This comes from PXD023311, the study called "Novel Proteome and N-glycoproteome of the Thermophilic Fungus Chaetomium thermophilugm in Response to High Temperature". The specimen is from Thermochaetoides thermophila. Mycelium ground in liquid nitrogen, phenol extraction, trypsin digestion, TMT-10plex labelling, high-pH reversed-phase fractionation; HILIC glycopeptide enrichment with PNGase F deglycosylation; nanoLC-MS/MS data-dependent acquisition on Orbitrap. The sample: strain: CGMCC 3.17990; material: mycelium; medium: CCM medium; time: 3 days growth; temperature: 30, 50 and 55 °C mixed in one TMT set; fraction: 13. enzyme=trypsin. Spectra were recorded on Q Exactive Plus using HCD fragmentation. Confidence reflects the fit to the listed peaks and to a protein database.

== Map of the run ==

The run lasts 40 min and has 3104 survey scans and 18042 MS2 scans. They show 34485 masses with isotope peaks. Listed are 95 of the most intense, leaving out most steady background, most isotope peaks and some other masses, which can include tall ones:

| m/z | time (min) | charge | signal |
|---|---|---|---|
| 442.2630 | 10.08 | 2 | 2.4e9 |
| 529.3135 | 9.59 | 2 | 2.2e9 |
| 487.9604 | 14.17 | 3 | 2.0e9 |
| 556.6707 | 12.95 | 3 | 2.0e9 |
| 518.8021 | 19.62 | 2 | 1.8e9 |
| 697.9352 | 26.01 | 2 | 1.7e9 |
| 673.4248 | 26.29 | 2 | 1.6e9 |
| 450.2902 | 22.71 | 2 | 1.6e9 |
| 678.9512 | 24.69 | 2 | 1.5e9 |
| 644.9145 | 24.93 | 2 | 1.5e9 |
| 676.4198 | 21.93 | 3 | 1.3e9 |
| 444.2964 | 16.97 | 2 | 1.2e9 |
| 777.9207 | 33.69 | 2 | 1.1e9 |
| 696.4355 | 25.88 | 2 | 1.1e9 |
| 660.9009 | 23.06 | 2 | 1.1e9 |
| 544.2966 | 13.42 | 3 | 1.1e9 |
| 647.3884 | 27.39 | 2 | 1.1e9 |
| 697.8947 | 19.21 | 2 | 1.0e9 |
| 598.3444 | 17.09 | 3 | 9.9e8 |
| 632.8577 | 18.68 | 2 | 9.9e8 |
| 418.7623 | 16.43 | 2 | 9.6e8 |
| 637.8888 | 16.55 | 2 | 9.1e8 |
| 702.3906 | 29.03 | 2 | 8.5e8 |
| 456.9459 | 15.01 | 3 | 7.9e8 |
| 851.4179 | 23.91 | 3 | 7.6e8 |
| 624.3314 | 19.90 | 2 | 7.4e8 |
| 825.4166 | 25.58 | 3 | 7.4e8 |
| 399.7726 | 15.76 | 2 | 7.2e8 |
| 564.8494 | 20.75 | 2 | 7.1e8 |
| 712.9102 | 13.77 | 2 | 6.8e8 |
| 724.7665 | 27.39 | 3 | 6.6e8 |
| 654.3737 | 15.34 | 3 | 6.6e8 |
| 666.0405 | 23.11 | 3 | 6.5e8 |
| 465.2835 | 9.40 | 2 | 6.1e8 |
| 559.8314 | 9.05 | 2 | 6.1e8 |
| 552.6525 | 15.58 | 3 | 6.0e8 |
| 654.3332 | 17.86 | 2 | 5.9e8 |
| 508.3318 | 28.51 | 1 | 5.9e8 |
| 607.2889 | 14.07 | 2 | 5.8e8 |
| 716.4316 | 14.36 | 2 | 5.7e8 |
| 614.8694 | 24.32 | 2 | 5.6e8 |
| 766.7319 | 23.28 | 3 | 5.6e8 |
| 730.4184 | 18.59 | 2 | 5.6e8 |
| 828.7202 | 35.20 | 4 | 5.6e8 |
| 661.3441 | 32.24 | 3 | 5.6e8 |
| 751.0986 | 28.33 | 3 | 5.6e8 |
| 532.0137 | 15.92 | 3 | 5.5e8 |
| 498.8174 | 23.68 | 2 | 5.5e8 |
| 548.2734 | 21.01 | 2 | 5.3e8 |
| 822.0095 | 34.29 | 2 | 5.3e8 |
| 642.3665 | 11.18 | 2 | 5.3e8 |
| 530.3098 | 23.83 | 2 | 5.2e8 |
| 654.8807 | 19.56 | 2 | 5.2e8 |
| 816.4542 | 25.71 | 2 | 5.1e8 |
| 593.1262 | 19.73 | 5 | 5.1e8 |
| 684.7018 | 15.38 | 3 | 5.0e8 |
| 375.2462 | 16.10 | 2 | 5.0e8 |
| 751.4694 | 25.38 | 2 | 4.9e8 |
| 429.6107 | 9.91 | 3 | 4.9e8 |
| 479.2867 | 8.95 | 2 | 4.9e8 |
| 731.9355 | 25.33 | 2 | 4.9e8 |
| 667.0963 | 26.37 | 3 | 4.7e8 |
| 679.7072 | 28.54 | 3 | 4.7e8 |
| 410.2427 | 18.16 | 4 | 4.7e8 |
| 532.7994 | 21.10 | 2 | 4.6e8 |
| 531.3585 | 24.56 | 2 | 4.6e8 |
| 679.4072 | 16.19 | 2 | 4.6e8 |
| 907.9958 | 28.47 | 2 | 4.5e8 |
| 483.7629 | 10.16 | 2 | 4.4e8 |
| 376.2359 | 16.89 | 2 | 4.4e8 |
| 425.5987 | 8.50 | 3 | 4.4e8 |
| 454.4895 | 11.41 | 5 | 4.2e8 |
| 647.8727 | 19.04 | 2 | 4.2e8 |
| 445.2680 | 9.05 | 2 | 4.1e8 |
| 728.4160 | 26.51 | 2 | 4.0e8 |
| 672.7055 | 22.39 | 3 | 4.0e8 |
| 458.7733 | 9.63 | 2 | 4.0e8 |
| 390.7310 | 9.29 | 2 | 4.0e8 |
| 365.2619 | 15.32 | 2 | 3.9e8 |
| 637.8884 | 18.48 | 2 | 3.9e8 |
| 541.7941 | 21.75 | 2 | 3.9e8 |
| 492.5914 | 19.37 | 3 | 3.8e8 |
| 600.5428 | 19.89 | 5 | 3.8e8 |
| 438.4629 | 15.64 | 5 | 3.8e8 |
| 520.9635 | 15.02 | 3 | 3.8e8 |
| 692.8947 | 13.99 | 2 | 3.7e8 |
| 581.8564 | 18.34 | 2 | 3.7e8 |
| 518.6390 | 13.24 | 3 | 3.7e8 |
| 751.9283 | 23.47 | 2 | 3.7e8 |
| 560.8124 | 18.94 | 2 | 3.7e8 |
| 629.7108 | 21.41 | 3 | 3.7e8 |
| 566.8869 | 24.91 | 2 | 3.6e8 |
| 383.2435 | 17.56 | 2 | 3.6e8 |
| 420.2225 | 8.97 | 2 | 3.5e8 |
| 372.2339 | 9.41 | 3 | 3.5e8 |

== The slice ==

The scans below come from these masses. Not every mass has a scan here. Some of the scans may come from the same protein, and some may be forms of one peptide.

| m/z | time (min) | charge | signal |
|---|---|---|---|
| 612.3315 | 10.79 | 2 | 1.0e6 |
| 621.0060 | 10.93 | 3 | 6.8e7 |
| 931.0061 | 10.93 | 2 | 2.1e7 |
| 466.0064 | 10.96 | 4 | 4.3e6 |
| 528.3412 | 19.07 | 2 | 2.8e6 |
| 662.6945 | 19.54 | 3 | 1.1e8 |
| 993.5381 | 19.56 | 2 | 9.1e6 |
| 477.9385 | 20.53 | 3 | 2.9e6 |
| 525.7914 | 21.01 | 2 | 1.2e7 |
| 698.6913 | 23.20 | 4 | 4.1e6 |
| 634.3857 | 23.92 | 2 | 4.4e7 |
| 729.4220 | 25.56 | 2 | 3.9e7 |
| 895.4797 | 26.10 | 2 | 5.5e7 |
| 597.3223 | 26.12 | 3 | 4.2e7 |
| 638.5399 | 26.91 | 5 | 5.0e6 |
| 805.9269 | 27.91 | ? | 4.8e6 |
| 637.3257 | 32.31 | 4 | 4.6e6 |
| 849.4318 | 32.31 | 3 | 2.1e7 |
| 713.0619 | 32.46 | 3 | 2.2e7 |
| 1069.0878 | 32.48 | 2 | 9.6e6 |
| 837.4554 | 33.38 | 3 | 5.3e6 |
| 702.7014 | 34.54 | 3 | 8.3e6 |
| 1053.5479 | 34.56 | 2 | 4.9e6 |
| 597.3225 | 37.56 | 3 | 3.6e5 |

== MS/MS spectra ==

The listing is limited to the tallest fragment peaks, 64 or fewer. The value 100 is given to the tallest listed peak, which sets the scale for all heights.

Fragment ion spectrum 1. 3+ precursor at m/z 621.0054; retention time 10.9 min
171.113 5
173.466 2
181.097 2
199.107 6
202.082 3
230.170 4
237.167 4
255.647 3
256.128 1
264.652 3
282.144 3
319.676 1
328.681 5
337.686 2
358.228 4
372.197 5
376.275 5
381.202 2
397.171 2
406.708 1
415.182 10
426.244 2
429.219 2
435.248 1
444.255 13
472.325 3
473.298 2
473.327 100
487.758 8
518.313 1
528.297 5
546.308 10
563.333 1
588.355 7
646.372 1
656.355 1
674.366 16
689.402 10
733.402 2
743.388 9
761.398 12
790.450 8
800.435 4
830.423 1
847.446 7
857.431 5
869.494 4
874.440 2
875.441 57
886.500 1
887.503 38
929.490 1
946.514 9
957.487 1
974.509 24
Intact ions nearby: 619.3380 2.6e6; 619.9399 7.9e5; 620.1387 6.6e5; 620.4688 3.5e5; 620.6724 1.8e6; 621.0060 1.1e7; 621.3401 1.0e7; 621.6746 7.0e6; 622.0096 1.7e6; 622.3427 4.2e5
Suggested sequence: [+229.1629]-QSTQSNVPTTDPK[+229.1629], probability 99%
From: ATP synthase subunit 4 (CTHT_0003360, G0RZL3, Chaetomium thermophilum)
Annotation:
* 376.28 = y1
* 473.33 = y2
* 237.17 = y2^2
* 588.36 = y3
* 689.40 = y4
* 790.45 = y5
* 887.50 = y6
* 444.26 = y6^2
* 358.23 = b1
* 546.31 = b3
* 674.37 = b4
* 761.40 = b5
* 875.44 = b6
* 974.51 = b7
* 869.49 = y6-H2O
* 435.25 = y6-H2O^2
* 528.30 = b3-H2O
* 656.36 = b4-H2O
* 743.39 = b5-H2O
* 857.43 = b6-H2O
* 957.49 = b7-NH3
* 518.31 = a3
* 646.37 = a4
* 733.40 = a5
* 847.45 = a6
* 946.51 = a7
* 171.11 = internal PT-CO
* 181.10 = internal PT-H2O
* 199.11 = internal PT
* 202.08 = internal SN
* 415.18 = internal PTTD
* 230.17 = cleaved tag

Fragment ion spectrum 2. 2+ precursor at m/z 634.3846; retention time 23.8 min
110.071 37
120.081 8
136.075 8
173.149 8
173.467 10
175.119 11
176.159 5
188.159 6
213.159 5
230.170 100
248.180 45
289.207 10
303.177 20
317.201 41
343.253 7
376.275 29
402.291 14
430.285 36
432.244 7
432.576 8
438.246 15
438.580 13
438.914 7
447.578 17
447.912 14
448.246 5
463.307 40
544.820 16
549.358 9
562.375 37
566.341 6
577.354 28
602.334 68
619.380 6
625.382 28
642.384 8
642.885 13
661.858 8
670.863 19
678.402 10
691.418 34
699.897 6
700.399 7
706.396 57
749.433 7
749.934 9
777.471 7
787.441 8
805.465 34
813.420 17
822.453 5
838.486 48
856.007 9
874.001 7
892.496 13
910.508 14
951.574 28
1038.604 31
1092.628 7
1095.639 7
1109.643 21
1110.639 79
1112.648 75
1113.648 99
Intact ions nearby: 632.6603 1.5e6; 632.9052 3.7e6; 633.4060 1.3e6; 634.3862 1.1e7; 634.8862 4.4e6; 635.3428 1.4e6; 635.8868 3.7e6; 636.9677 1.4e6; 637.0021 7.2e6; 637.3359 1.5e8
Suggested sequence: [+229.1629]-SLFEVSK[+229.1629], probability 99%
From: ATP synthase subunit 4 (CTHT_0003360, G0RZL3, Chaetomium thermophilum)
Annotation:
* 376.28 = y1
* 463.31 = y2
* 562.38 = y3
* 691.42 = y4
* 838.49 = y5
* 951.57 = y6
* 317.20 = b1
* 430.29 = b2
* 577.35 = b3
* 706.40 = b4
* 805.47 = b5
* 892.50 = b6
* 289.21 = a1
* 402.29 = a2
* 549.36 = a3
* 678.40 = a4
* 777.47 = a5
* 625.38 = precursor-H2O^2
* 120.08 = immonium F
* 230.17 = cleaved tag

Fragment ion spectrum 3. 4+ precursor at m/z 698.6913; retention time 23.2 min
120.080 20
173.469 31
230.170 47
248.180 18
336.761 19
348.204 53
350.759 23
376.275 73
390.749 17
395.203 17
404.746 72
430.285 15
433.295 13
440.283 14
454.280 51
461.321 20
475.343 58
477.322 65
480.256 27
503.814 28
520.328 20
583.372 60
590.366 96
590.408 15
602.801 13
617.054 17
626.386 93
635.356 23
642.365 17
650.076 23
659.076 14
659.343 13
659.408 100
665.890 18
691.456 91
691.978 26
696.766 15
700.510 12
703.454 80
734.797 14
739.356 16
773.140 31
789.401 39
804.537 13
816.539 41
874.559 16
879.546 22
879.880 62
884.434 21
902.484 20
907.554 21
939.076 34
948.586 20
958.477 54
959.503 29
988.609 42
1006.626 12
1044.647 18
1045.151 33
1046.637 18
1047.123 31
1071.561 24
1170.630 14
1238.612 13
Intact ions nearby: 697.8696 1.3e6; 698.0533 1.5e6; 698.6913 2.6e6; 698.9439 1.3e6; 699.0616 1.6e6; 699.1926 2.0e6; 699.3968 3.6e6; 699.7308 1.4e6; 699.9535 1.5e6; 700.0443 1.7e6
Suggested sequence: [+229.1629]-K[+229.1629]IPVQK[+229.1629]PGPDEVLIN[+0.9840]VK[+229.1629], probability 99%
From: alcohol dehydrogenase (CTHT_0004620, G0RXX4, Chaetomium thermophilum)
Annotation:
* 376.28 = y1
* 475.34 = y2
* 590.37 = y3
* 703.45 = y4
* 816.54 = y5
* 1044.65 = y7
* 700.51 = b2
* 350.76 = b2^2
* 461.32 = b6^3
* 874.56 = b10^2
* 583.37 = b10^3
* 939.08 = b11^2
* 626.39 = b11^3
* 988.61 = b12^2
* 659.41 = b12^3
* 1045.15 = b13^2
* 734.80 = b14^3
* 773.14 = b15^3
* 230.17 = cleaved tag

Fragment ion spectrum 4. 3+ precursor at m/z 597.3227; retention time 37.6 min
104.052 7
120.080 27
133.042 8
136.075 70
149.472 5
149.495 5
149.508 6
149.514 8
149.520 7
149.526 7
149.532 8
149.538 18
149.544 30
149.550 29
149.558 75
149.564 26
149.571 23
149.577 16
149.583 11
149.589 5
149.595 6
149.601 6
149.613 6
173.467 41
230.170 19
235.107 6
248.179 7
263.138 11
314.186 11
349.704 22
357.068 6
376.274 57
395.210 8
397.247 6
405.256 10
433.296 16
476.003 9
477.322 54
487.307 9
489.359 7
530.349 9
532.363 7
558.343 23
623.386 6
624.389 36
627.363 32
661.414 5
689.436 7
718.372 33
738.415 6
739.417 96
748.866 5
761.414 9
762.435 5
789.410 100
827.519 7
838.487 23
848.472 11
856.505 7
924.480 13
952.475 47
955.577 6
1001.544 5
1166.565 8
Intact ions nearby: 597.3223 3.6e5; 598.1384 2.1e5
Suggested sequence: [+229.1629]-SLGAC[+57.0215]AYVDFTK[+229.1629], probability 99%
From: alcohol dehydrogenase (CTHT_0004620, G0RXX4, Chaetomium thermophilum)
Annotation:
* 376.27 = y1
* 477.32 = y2
* 624.39 = y3
* 739.42 = y4
* 838.49 = y5
* 1001.54 = y6
* 487.31 = b3
* 558.34 = b4
* 718.37 = b5
* 789.41 = b6
* 952.48 = b7
* 1166.57 = b9
* 530.35 = a4
* 761.41 = a6
* 924.48 = a7
* 235.11 = internal AY
* 263.14 = internal YV
* 120.08 = immonium F
* 133.04 = immonium C(cam)
* 136.08 = immonium Y
* 230.17 = cleaved tag

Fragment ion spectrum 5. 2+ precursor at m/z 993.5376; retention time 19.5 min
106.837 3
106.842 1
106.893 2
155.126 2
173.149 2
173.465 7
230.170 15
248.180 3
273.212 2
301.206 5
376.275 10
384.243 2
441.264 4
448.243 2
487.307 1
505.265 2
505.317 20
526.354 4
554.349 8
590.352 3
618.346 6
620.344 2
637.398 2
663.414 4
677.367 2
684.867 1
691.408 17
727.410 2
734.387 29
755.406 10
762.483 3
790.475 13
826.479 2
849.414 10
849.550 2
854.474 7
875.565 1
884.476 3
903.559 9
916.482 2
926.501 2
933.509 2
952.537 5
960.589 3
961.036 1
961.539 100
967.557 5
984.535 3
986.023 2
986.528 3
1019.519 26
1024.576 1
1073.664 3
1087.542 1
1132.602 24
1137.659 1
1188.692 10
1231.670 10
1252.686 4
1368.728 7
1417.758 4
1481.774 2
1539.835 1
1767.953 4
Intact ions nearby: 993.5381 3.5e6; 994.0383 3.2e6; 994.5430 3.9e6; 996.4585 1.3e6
Suggested sequence: [+229.1629]-AM[+15.9949]GLHVIGIDGGDEK[+229.1629], probability 99%
From: alcohol dehydrogenase (CTHT_0004620, G0RXX4, Chaetomium thermophilum)
Annotation:
* 376.28 = y1
* 505.32 = y2
* 620.34 = y3
* 677.37 = y4
* 734.39 = y5
* 849.41 = y6
* 1019.52 = y8
* 1132.60 = y9
* 1231.67 = y10
* 1368.73 = y11
* 684.87 = y11^2
* 301.21 = b1
* 448.24 = b2
* 505.27 = b3
* 618.35 = b4
* 755.41 = b5
* 854.47 = b6
* 967.56 = b7
* 1024.58 = b8
* 1137.66 = b9
* 1252.69 = b10
* 487.31 = y2-H2O
* 384.24 = b2-CH4SO
* 441.26 = b3-CH4SO
* 554.35 = b4-CH4SO
* 691.41 = b5-CH4SO
* 790.48 = b6-CH4SO
* 903.56 = b7-CH4SO
* 1073.66 = b9-CH4SO
* 1188.69 = b10-CH4SO
* 1417.76 = b13-CH4SO
* 273.21 = a1
* 590.35 = a4
* 727.41 = a5
* 826.48 = a6
* 961.54 = precursor-CH4SO^2
* 984.54 = precursor-H2O^2
* 230.17 = cleaved tag

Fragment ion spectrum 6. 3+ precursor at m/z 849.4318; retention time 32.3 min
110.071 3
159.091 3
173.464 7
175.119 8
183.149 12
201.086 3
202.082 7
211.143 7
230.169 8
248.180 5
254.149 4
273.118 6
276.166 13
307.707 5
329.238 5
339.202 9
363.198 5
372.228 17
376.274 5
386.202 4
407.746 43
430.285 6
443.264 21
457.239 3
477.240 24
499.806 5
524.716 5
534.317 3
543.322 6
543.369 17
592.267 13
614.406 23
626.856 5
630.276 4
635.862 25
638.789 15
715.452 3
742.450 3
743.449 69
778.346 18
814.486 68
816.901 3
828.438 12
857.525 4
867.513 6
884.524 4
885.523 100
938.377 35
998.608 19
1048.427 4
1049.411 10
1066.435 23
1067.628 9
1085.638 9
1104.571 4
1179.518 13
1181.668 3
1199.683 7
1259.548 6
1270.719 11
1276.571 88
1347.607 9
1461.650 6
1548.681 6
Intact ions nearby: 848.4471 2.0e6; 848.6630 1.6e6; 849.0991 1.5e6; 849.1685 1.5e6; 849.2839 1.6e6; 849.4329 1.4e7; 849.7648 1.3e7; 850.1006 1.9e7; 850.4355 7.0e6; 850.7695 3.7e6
Suggested sequence: [+229.1629]-VTIAEAALSNAPLQC[+57.0215]WDNSTR, probability 99%
From: Putative ATP-binding cassette (ABC) transporter protein (CTHT_0046530, G0S9N5, Chaetomium thermophilum)
Annotation:
* 175.12 = y1
* 276.17 = y2
* 363.20 = y3
* 477.24 = y4
* 592.27 = y5
* 778.35 = y6
* 938.38 = y7
* 1066.44 = y8
* 1179.52 = y9
* 1276.57 = y10
* 638.79 = y10^2
* 1347.61 = y11
* 1461.65 = y12
* 1548.68 = y13
* 329.24 = b1
* 430.29 = b2
* 543.37 = b3
* 614.41 = b4
* 743.45 = b5
* 814.49 = b6
* 885.52 = b7
* 998.61 = b8
* 1085.64 = b9
* 1199.68 = b10
* 1270.72 = b11
* 1048.43 = y8-H2O
* 1049.41 = y8-NH3
* 524.72 = y8-H2O^2
* 1259.55 = y10-NH3
* 630.28 = y10-NH3^2
* 867.51 = b7-H2O
* 1067.63 = b9-H2O
* 1181.67 = b10-H2O
* 715.45 = a5
* 857.53 = a7
* 183.15 = internal PL-CO
* 201.09 = internal AE
* 202.08 = internal SN
* 211.14 = internal PL
* 273.12 = internal SNA
* 339.20 = internal PLQ
* 386.20 = internal ALSN
* 159.09 = immonium W
* 230.17 = cleaved tag

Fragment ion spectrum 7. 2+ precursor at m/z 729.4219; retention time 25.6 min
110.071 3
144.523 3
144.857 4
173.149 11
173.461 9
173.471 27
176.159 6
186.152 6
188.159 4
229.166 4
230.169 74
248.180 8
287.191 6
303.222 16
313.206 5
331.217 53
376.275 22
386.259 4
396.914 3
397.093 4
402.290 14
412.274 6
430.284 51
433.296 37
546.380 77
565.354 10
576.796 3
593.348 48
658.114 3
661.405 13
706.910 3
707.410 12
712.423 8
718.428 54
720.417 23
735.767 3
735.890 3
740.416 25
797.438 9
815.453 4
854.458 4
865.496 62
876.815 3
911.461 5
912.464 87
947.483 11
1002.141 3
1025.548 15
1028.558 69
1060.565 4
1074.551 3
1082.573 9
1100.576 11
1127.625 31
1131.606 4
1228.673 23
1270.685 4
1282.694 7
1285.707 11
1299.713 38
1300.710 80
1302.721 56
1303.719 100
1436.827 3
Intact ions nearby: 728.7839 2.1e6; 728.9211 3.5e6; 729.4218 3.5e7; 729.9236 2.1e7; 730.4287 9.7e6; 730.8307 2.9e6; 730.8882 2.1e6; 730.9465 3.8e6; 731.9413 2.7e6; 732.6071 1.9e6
Suggested sequence: [+229.1629]-TVYFGDIGK[+229.1629], probability 99%
From: Putative ATP-binding cassette (ABC) transporter protein (CTHT_0046530, G0S9N5, Chaetomium thermophilum)
Annotation:
* 376.28 = y1
* 433.30 = y2
* 546.38 = y3
* 661.41 = y4
* 718.43 = y5
* 865.50 = y6
* 1028.56 = y7
* 1127.63 = y8
* 331.22 = b1
* 430.28 = b2
* 593.35 = b3
* 740.42 = b4
* 797.44 = b5
* 912.46 = b6
* 1025.55 = b7
* 1082.57 = b8
* 412.27 = b2-H2O
* 303.22 = a1
* 402.29 = a2
* 565.35 = a3
* 712.42 = a4
* 720.42 = precursor-H2O^2
* 230.17 = cleaved tag

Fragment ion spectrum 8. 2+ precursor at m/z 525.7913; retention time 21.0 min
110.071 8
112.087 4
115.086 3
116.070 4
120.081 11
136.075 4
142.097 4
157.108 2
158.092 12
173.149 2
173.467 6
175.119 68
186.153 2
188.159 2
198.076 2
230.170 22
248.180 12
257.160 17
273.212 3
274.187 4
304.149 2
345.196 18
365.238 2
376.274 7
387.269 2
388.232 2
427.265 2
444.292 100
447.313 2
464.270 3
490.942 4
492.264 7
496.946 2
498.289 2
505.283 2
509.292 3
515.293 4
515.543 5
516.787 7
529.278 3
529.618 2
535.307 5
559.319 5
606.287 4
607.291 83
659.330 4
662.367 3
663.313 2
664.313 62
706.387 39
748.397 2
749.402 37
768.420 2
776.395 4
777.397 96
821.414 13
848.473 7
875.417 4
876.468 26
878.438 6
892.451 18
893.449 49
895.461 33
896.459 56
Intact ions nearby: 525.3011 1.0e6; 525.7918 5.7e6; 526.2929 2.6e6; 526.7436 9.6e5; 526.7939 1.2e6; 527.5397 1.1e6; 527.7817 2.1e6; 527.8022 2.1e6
Suggested sequence: [+229.1629]-DFN[+0.9840]GLVR, probability 99%
From: Putative ATP-binding cassette (ABC) transporter protein (CTHT_0046530, G0S9N5, Chaetomium thermophilum)
Annotation:
* 175.12 = y1
* 274.19 = y2
* 387.27 = y3
* 444.29 = y4
* 559.32 = y5
* 706.39 = y6
* 345.20 = b1
* 492.26 = b2
* 607.29 = b3
* 664.31 = b4
* 777.40 = b5
* 876.47 = b6
* 157.11 = y1-H2O
* 158.09 = y1-NH3
* 257.16 = y2-NH3
* 427.27 = y4-NH3
* 464.27 = a2
* 749.40 = a5
* 848.47 = a6
* 516.79 = precursor-H2O^2
* 112.09 = immonium R-NH3
* 120.08 = immonium F
* 230.17 = cleaved tag

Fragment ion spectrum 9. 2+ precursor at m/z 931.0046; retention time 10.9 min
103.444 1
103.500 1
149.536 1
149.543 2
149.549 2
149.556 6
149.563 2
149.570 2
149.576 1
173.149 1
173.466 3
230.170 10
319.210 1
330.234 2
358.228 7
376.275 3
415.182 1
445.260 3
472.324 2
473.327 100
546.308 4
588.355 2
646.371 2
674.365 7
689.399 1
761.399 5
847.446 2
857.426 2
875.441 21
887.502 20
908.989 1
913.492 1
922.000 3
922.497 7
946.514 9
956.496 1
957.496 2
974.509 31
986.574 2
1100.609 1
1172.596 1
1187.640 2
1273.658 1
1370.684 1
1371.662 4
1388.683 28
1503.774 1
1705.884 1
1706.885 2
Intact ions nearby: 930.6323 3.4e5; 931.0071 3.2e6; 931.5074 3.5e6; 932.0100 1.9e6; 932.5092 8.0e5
The same neutral mass as scan 1, at another charge and at about the same time. Recurring here: that scan's b5, b6, b7, y1, y2, y3, y4 and y6.
Suggested sequence: [+229.1629]-QSTQSNVPTTDPK[+229.1629], probability 99%
From: ATP synthase subunit 4 (CTHT_0003360, G0RZL3, Chaetomium thermophilum)
Annotation:
* 376.28 = y1
* 473.33 = y2
* 588.36 = y3
* 689.40 = y4
* 887.50 = y6
* 986.57 = y7
* 1100.61 = y8
* 1187.64 = y9
* 1503.77 = y12
* 358.23 = b1
* 445.26 = b2
* 546.31 = b3
* 674.37 = b4
* 761.40 = b5
* 875.44 = b6
* 974.51 = b7
* 1273.66 = b10
* 1388.68 = b11
* 857.43 = b6-H2O
* 956.50 = b7-H2O
* 1371.66 = b11-NH3
* 330.23 = a1
* 646.37 = a4
* 847.45 = a6
* 946.51 = a7
* 922.00 = precursor-H2O^2
* 922.50 = precursor-NH3^2
* 415.18 = internal PTTD
* 230.17 = cleaved tag

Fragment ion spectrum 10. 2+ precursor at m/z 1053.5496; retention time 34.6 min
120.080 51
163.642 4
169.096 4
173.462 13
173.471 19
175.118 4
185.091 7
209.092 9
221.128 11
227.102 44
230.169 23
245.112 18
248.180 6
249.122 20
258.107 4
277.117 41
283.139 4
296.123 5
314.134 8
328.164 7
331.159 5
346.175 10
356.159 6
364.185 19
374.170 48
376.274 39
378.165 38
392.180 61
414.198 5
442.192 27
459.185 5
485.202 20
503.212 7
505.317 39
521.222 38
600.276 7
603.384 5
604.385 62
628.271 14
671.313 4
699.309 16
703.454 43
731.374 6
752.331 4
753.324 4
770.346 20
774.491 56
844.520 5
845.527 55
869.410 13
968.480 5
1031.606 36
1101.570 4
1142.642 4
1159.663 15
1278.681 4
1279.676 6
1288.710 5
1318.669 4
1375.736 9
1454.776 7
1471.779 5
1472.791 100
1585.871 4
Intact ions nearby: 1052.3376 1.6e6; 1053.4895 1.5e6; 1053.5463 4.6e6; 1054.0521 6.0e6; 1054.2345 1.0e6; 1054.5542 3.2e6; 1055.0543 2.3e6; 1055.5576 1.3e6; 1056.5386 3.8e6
Suggested sequence: [+42.0106]-TTFEIPSEQWAAVVEK[+229.1629], probability 99%
From: alcohol dehydrogenase (CTHT_0004620, G0RXX4, Chaetomium thermophilum)
Annotation:
* 376.27 = y1
* 505.32 = y2
* 604.39 = y3
* 703.45 = y4
* 774.49 = y5
* 845.53 = y6
* 1031.61 = y7
* 1159.66 = y8
* 1288.71 = y9
* 1375.74 = y10
* 1472.79 = y11
* 1585.87 = y12
* 245.11 = b2
* 392.18 = b3
* 521.22 = b4
* 1142.64 = y8-NH3
* 1454.78 = y11-H2O
* 227.10 = b2-H2O
* 374.17 = b3-H2O
* 503.21 = b4-H2O
* 364.19 = a3
* 185.09 = internal PS
* 221.13 = internal TF-CO
* 249.12 = internal TF
* 258.11 = internal EQ
* 277.12 = internal FE
* 296.12 = internal PSE-H2O
* 314.13 = internal PSE
* 378.17 = internal TFE
* 442.19 = internal PSEQ
* 628.27 = internal PSEQW
* 699.31 = internal PSEQWA
* 120.08 = immonium F
* 230.17 = cleaved tag

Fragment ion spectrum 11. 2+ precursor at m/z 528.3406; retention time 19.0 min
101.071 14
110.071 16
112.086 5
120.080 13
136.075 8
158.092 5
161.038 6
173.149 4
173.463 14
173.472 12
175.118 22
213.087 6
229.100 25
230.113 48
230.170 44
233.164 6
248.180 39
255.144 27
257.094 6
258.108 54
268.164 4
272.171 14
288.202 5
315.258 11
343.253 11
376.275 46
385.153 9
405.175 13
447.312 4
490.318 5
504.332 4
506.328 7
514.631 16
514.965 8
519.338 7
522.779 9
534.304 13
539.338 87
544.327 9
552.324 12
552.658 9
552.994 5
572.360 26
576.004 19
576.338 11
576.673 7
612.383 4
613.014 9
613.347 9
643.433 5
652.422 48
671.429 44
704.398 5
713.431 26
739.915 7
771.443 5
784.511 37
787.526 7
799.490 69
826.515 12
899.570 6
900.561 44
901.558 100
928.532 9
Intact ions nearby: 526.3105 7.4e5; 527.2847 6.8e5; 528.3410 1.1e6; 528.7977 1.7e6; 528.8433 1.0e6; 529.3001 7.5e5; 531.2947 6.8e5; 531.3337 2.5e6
Suggested sequence: [+229.1629]-ITQVIPR, probability 85%
From: Mitochondrial escape protein 2 (CTHT_0007450, G0RYP8, Chaetomium thermophilum)
Annotation:
* 175.12 = y1
* 272.17 = y2
* 612.38 = y5
* 713.43 = y6
* 343.25 = b1
* 572.36 = b3
* 671.43 = b4
* 784.51 = b5
* 158.09 = y1-NH3
* 255.14 = y2-NH3
* 315.26 = a1
* 643.43 = a4
* 519.34 = precursor-H2O^2
* 101.07 = immonium Q
* 112.09 = immonium R-NH3
* 230.17 = cleaved tag

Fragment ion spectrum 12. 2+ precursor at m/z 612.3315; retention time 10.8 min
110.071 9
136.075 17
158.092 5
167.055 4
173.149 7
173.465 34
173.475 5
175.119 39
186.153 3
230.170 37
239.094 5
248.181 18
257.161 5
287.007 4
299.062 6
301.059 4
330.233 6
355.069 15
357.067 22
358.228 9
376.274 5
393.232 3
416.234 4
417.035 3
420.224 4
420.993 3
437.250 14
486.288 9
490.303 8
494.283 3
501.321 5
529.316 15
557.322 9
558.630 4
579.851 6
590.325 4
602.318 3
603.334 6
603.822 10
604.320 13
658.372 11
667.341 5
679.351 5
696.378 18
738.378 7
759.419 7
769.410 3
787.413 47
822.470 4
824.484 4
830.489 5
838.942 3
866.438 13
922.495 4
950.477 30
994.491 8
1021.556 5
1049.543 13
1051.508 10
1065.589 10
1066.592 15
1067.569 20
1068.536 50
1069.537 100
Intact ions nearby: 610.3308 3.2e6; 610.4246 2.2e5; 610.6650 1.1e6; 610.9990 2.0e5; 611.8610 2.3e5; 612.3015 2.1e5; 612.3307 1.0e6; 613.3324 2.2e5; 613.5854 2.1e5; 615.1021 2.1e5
Suggested sequence: [+229.1629]-QQATEYVR, probability 99%
From: alcohol dehydrogenase (CTHT_0004620, G0RXX4, Chaetomium thermophilum)
Annotation:
* 175.12 = y1
* 437.25 = y3
* 667.34 = y5
* 738.38 = y6
* 866.44 = y7
* 358.23 = b1
* 486.29 = b2
* 557.32 = b3
* 658.37 = b4
* 787.41 = b5
* 950.48 = b6
* 1049.54 = b7
* 158.09 = y1-NH3
* 257.16 = y2-NH3
* 420.22 = y3-NH3
* 769.41 = b5-H2O
* 330.23 = a1
* 759.42 = a5
* 1021.56 = a7
* 603.82 = precursor-NH3^2
* 136.08 = immonium Y
* 230.17 = cleaved tag
* 604.32 = precursor-NH3^2 iso1

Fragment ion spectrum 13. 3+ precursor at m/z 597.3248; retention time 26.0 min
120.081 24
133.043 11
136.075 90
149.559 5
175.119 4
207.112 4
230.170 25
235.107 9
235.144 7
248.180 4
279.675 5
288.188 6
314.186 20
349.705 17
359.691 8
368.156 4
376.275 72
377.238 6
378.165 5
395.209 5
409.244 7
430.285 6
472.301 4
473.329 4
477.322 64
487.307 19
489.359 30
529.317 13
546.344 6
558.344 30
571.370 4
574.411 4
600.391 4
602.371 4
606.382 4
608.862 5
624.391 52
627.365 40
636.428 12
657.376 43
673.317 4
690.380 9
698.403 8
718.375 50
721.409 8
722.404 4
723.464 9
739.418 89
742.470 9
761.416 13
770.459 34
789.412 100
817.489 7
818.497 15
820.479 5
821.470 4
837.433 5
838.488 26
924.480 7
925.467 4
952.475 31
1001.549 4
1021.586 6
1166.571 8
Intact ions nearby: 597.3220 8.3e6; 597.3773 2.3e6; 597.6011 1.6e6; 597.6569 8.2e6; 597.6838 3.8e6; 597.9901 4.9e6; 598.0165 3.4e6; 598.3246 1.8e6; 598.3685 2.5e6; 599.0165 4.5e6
Same precursor as scan 4, but 12 min earlier. Shared peaks include scan 4's b7, b9, y1, y2, y3, y4, y5 and y6.
Suggested sequence: [+229.1629]-SLGAC[+57.0215]AYVDFTK[+229.1629], probability 99%
From: alcohol dehydrogenase (CTHT_0004620, G0RXX4, Chaetomium thermophilum)
Annotation:
* 376.28 = y1
* 477.32 = y2
* 624.39 = y3
* 739.42 = y4
* 838.49 = y5
* 1001.55 = y6
* 430.29 = b2
* 487.31 = b3
* 558.34 = b4
* 718.38 = b5
* 789.41 = b6
* 952.48 = b7
* 1166.57 = b9
* 606.38 = y3-H2O
* 721.41 = y4-H2O
* 820.48 = y5-H2O
* 690.38 = a5
* 761.42 = a6
* 924.48 = a7
* 207.11 = internal AY-CO
* 235.11 = internal AY
* 378.17 = internal YVD
* 120.08 = immonium F
* 133.04 = immonium C(cam)
* 136.08 = immonium Y
* 230.17 = cleaved tag

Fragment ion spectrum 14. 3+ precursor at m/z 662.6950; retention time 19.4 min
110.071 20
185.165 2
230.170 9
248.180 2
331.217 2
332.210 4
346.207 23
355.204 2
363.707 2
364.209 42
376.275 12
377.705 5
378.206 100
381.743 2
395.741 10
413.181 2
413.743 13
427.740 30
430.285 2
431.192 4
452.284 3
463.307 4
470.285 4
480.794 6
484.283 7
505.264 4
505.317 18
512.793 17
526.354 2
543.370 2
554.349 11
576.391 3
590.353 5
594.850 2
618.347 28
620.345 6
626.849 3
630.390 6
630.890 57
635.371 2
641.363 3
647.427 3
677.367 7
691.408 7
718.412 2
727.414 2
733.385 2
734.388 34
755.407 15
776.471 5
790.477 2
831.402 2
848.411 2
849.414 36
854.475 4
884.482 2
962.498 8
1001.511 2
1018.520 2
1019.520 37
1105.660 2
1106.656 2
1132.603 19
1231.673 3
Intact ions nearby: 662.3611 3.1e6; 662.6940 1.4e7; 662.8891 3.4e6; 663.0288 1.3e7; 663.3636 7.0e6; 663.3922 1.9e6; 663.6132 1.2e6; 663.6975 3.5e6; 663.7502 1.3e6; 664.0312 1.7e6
Same neutral mass as scan 5, at another charge and at about the same time. Shared peaks include scan 5's y2, y3, y4, y5, y6, y8, y9 and y10.
Suggested sequence: [+229.1629]-AM[+15.9949]GLHVIGIDGGDEK[+229.1629], probability 99%
From: alcohol dehydrogenase (CTHT_0004620, G0RXX4, Chaetomium thermophilum)
Annotation:
* 376.28 = y1
* 505.32 = y2
* 620.35 = y3
* 677.37 = y4
* 734.39 = y5
* 849.41 = y6
* 962.50 = y7
* 1019.52 = y8
* 1132.60 = y9
* 1231.67 = y10
* 505.26 = b3
* 618.35 = b4
* 755.41 = b5
* 378.21 = b5^2
* 854.48 = b6
* 427.74 = b6^2
* 484.28 = b7^2
* 512.79 = b8^2
* 626.85 = b10^2
* 831.40 = y6-H2O
* 1001.51 = y8-H2O
* 554.35 = b4-CH4SO
* 691.41 = b5-CH4SO
* 790.48 = b6-CH4SO
* 590.35 = a4
* 727.41 = a5
* 641.36 = precursor-CH4SO^3
* 110.07 = immonium H
* 230.17 = cleaved tag

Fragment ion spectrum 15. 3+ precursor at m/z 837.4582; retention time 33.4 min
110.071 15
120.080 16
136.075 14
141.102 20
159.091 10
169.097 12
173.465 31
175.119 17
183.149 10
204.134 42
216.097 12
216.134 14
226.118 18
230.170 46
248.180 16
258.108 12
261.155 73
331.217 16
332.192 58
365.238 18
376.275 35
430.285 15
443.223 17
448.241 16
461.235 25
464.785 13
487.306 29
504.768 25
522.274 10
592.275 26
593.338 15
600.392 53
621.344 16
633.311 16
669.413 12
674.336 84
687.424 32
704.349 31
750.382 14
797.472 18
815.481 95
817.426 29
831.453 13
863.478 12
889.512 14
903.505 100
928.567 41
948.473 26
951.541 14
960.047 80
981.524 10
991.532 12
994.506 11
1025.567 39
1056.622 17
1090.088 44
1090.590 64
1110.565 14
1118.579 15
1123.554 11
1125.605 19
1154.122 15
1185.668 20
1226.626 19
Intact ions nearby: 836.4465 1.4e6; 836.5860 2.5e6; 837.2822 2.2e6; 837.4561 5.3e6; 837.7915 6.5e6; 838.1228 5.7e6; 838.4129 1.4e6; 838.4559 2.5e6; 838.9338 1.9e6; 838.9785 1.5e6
Suggested sequence: [+229.1629]-TVGLSQLQEVYELM[+57.0215]EAGK[+229.1629], probability 45%; else [+229.1629]-TVGLSQLQEVYE[+57.0215]LMEAGK[+229.1629], probability 15%; else [+229.1629]-TVGLSQLQEVYELME[+57.0215]AGK[+229.1629], probability 10%
From: alcohol dehydrogenase (CTHT_0004620, G0RXX4, Chaetomium thermophilum), if the peptide is right
Annotation for the leading candidate:
* 376.28 = y1
* 1226.63 = y8
* 331.22 = b1
* 430.29 = b2
* 487.31 = b3
* 600.39 = b4
* 687.42 = b5
* 815.48 = b6
* 928.57 = b7
* 1056.62 = b8
* 1185.67 = b9
* 669.41 = b5-H2O
* 797.47 = b6-H2O
* 831.45 = precursor-H2O^3
* 258.11 = internal EAG
* 136.08 = immonium Y
* 230.17 = cleaved tag

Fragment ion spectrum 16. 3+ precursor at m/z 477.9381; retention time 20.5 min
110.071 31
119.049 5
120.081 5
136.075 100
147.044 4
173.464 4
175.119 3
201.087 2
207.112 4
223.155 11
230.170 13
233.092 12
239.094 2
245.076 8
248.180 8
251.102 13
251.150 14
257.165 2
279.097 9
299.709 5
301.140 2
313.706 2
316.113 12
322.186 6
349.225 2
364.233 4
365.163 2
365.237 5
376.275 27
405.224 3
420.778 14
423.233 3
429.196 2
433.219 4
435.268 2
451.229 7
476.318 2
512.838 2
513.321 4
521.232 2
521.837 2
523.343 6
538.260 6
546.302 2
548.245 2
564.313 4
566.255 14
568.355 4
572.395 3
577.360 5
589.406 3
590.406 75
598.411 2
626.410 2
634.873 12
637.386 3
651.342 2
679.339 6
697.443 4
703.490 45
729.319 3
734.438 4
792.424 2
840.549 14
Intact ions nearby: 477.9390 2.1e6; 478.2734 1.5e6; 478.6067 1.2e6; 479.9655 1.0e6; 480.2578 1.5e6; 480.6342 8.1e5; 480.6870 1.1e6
Suggested sequence: YDEALHILTK[+229.1629], probability 99%
From: Major facilitator superfamily (MFS) profile domain-containing protein (CTHT_0040210, G0S8S9, Chaetomium thermophilum)
Annotation:
* 376.28 = y1
* 590.41 = y3
* 703.49 = y4
* 840.55 = y5
* 420.78 = y5^2
* 512.84 = y7^2
* 577.36 = y8^2
* 634.87 = y9^2
* 279.10 = b2
* 729.32 = b6
* 365.16 = b6^2
* 572.40 = y3-H2O
* 568.36 = y8-H2O^2
* 251.10 = a2
* 201.09 = internal EA
* 223.16 = internal LH-CO
* 245.08 = internal DE
* 251.15 = internal LH
* 316.11 = internal DEA
* 322.19 = internal ALH
* 364.23 = internal LHI
* 429.20 = internal DEAL
* 435.27 = internal ALHI
* 451.23 = internal EALH
* 110.07 = immonium H
* 136.08 = immonium Y
* 230.17 = cleaved tag

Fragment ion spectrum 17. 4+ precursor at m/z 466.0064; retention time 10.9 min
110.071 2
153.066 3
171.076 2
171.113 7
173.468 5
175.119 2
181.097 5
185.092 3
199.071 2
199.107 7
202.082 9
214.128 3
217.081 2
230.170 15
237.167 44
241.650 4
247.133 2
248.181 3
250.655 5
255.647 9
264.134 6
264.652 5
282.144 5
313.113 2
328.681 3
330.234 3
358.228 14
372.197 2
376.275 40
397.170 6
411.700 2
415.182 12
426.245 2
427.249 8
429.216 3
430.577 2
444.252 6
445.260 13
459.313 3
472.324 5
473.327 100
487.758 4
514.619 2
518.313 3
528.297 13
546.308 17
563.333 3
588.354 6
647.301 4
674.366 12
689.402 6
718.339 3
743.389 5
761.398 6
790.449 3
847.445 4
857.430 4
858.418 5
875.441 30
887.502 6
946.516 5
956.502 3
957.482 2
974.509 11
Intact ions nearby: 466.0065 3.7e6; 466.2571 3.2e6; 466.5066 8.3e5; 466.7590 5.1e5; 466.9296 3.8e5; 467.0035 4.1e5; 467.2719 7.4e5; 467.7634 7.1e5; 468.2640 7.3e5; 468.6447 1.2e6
Same neutral mass as scan 9, in a different charge state and at about the same time. Shared peaks include scan 9's b5, b6, b7, y1, y2, y3, y4 and y6.
Suggested sequence: [+229.1629]-QSTQSNVPTTDPK[+229.1629], probability 99%
From: ATP synthase subunit 4 (CTHT_0003360, G0RZL3, Chaetomium thermophilum)
Annotation:
* 376.28 = y1
* 473.33 = y2
* 237.17 = y2^2
* 588.35 = y3
* 689.40 = y4
* 790.45 = y5
* 887.50 = y6
* 444.25 = y6^2
* 358.23 = b1
* 445.26 = b2
* 546.31 = b3
* 674.37 = b4
* 761.40 = b5
* 875.44 = b6
* 974.51 = b7
* 427.25 = b2-H2O
* 528.30 = b3-H2O
* 743.39 = b5-H2O
* 857.43 = b6-H2O
* 858.42 = b6-NH3
* 956.50 = b7-H2O
* 957.48 = b7-NH3
* 330.23 = a1
* 518.31 = a3
* 847.45 = a6
* 946.52 = a7
* 171.11 = internal PT-CO
* 181.10 = internal PT-H2O
* 199.07 = internal TD-H2O
* 199.11 = internal PT
* 202.08 = internal SN
* 217.08 = internal TD
* 415.18 = internal PTTD
* 230.17 = cleaved tag

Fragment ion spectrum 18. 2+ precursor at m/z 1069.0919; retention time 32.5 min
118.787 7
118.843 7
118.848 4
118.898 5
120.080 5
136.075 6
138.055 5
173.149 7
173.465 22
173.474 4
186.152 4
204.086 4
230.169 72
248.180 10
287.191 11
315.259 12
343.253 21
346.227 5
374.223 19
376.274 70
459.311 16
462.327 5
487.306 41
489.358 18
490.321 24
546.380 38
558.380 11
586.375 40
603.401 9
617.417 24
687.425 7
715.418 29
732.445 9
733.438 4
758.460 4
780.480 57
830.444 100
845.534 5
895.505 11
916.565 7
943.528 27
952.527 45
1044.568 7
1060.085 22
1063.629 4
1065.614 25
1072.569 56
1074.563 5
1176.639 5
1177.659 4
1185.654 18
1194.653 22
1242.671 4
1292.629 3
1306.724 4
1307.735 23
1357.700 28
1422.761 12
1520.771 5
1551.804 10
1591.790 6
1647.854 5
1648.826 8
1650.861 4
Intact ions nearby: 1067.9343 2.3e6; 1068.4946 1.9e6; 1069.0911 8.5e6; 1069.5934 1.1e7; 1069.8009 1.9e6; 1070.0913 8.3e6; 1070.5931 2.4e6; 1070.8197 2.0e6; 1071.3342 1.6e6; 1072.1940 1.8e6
Suggested sequence: [+229.1629]-GSLVEDIEIGDYAGIK[+229.1629], probability 99%
From: alcohol dehydrogenase (CTHT_0004620, G0RXX4, Chaetomium thermophilum)
Annotation:
* 376.27 = y1
* 489.36 = y2
* 546.38 = y3
* 617.42 = y4
* 780.48 = y5
* 895.51 = y6
* 952.53 = y7
* 1065.61 = y8
* 1194.65 = y9
* 1307.74 = y10
* 1422.76 = y11
* 1551.80 = y12
* 1650.86 = y13
* 287.19 = b1
* 374.22 = b2
* 487.31 = b3
* 586.38 = b4
* 715.42 = b5
* 830.44 = b6
* 943.53 = b7
* 1072.57 = b8
* 1185.65 = b9
* 1242.67 = b10
* 1357.70 = b11
* 1520.77 = b12
* 1591.79 = b13
* 1648.83 = b14
* 1176.64 = y9-H2O
* 346.23 = a2
* 459.31 = a3
* 558.38 = a4
* 687.43 = a5
* 1044.57 = a8
* 1060.09 = precursor-H2O^2
* 136.08 = immonium Y
* 230.17 = cleaved tag

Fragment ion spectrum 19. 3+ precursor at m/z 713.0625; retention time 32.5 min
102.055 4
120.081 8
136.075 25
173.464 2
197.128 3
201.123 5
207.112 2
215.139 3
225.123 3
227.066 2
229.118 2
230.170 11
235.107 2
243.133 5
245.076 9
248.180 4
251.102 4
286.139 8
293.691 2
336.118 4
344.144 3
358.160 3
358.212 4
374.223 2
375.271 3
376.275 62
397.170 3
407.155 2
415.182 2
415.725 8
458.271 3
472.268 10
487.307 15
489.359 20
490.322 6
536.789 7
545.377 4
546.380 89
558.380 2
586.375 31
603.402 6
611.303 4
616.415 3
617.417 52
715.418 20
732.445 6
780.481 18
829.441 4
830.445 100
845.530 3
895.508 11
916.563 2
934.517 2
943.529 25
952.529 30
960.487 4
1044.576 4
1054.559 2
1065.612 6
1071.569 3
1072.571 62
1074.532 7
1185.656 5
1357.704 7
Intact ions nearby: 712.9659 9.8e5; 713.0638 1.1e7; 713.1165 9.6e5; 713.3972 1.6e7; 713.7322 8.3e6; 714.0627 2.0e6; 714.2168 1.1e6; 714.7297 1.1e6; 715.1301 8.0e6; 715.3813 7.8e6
The same neutral mass as scan 18, at another charge and at about the same time. Recurring here: scan 18's y1, y2, y3, y4, y5, y6, y7 and y8.
Suggested sequence: [+229.1629]-GSLVEDIEIGDYAGIK[+229.1629], probability 99%
From: alcohol dehydrogenase (CTHT_0004620, G0RXX4, Chaetomium thermophilum)
Annotation:
* 376.28 = y1
* 489.36 = y2
* 546.38 = y3
* 617.42 = y4
* 780.48 = y5
* 895.51 = y6
* 952.53 = y7
* 1065.61 = y8
* 374.22 = b2
* 487.31 = b3
* 586.38 = b4
* 715.42 = b5
* 830.45 = b6
* 943.53 = b7
* 1072.57 = b8
* 1185.66 = b9
* 1357.70 = b11
* 934.52 = y7-H2O
* 1054.56 = b8-H2O
* 558.38 = a4
* 1044.58 = a8
* 201.12 = internal SL
* 207.11 = internal YA-CO
* 215.14 = internal IE-CO
* 225.12 = internal IE-H2O
* 227.07 = internal ED-H2O
* 229.12 = internal VE
* 235.11 = internal YA
* 243.13 = internal IE
* 245.08 = internal ED
* 286.14 = internal IGD
* 336.12 = internal GDY
* 344.14 = internal VED
* 358.16 = internal EDI
* 407.16 = internal GDYA
* 415.18 = internal EIGD
* 102.06 = immonium E
* 136.08 = immonium Y
* 230.17 = cleaved tag

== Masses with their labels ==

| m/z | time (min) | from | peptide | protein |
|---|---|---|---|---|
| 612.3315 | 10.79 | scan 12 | [+229.1629]-QQATEYVR | alcohol dehydrogenase (G0RXX4) |
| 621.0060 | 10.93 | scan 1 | [+229.1629]-QSTQSNVPTTDPK[+229.1629] | ATP synthase subunit 4 (G0RZL3) |
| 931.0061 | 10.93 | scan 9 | [+229.1629]-QSTQSNVPTTDPK[+229.1629] | ATP synthase subunit 4 (G0RZL3) |
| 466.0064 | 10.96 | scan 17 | [+229.1629]-QSTQSNVPTTDPK[+229.1629] | ATP synthase subunit 4 (G0RZL3) |
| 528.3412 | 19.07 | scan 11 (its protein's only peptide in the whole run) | [+229.1629]-ITQVIPR | Mitochondrial escape protein 2 (G0RYP8) (rests on one peptide) |
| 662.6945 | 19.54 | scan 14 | [+229.1629]-AM[+15.9949]GLHVIGIDGGDEK[+229.1629] | alcohol dehydrogenase (G0RXX4) |
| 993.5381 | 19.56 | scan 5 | [+229.1629]-AM[+15.9949]GLHVIGIDGGDEK[+229.1629] | alcohol dehydrogenase (G0RXX4) |
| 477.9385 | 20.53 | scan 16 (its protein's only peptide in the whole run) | YDEALHILTK[+229.1629] | Major facilitator superfamily (MFS) profile domain-containing protein (G0S8S9) (rests on one peptide) |
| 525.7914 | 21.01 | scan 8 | [+229.1629]-DFN[+0.9840]GLVR | Putative ATP-binding cassette (ABC) transporter protein (G0S9N5) |
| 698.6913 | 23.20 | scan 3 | [+229.1629]-K[+229.1629]IPVQK[+229.1629]PGPDEVLIN[+0.9840]VK[+229.1629] | alcohol dehydrogenase (G0RXX4) |
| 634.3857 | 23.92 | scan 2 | [+229.1629]-SLFEVSK[+229.1629] | ATP synthase subunit 4 (G0RZL3) |
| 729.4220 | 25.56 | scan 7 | [+229.1629]-TVYFGDIGK[+229.1629] | Putative ATP-binding cassette (ABC) transporter protein (G0S9N5) |
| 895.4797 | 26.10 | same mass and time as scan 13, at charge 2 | [+229.1629]-SLGAC[+57.0215]AYVDFTK[+229.1629] | alcohol dehydrogenase (G0RXX4) |
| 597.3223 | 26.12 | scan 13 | [+229.1629]-SLGAC[+57.0215]AYVDFTK[+229.1629] | alcohol dehydrogenase (G0RXX4) |
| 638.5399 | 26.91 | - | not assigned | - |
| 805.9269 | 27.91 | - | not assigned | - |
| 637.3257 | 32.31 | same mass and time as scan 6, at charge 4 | [+229.1629]-VTIAEAALSNAPLQC[+57.0215]WDNSTR | Putative ATP-binding cassette (ABC) transporter protein (G0S9N5) |
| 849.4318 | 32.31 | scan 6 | [+229.1629]-VTIAEAALSNAPLQC[+57.0215]WDNSTR | Putative ATP-binding cassette (ABC) transporter protein (G0S9N5) |
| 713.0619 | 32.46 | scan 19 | [+229.1629]-GSLVEDIEIGDYAGIK[+229.1629] | alcohol dehydrogenase (G0RXX4) |
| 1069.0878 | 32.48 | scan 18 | [+229.1629]-GSLVEDIEIGDYAGIK[+229.1629] | alcohol dehydrogenase (G0RXX4) |
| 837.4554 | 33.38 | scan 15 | [+229.1629]-TVGLSQLQEVYELM[+57.0215]EAGK[+229.1629] (only a guess) | alcohol dehydrogenase (G0RXX4), if the peptide is right |
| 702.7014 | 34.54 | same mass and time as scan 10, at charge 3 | [+42.0106]-TTFEIPSEQWAAVVEK[+229.1629] | alcohol dehydrogenase (G0RXX4) |
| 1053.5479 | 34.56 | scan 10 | [+42.0106]-TTFEIPSEQWAAVVEK[+229.1629] | alcohol dehydrogenase (G0RXX4) |
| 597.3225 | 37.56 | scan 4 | [+229.1629]-SLGAC[+57.0215]AYVDFTK[+229.1629] | alcohol dehydrogenase (G0RXX4) |

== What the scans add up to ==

- Scans 1, 2, 9 and 17: 2 peptides of ATP synthase subunit 4 (CTHT_0003360, G0RZL3, Chaetomium thermophilum). These scans cover residues 36-48 and 158-164 of its 247 residues.
- Scans 3, 4, 5, 10, 12, 13, 14, 18 and 19: 6 peptides of alcohol dehydrogenase (CTHT_0004620, G0RXX4, Chaetomium thermophilum). These scans cover residues 2-17, 26-42, 80-95, 196-210, 216-227 and 259-266 of its 353 residues. Scan 15 may belong here too.
- Scans 6, 7 and 8: 3 peptides of Putative ATP-binding cassette (ABC) transporter protein (CTHT_0046530, G0S9N5, Chaetomium thermophilum). These scans cover residues 218-224, 357-377 and 1128-1136 of its 1552 residues.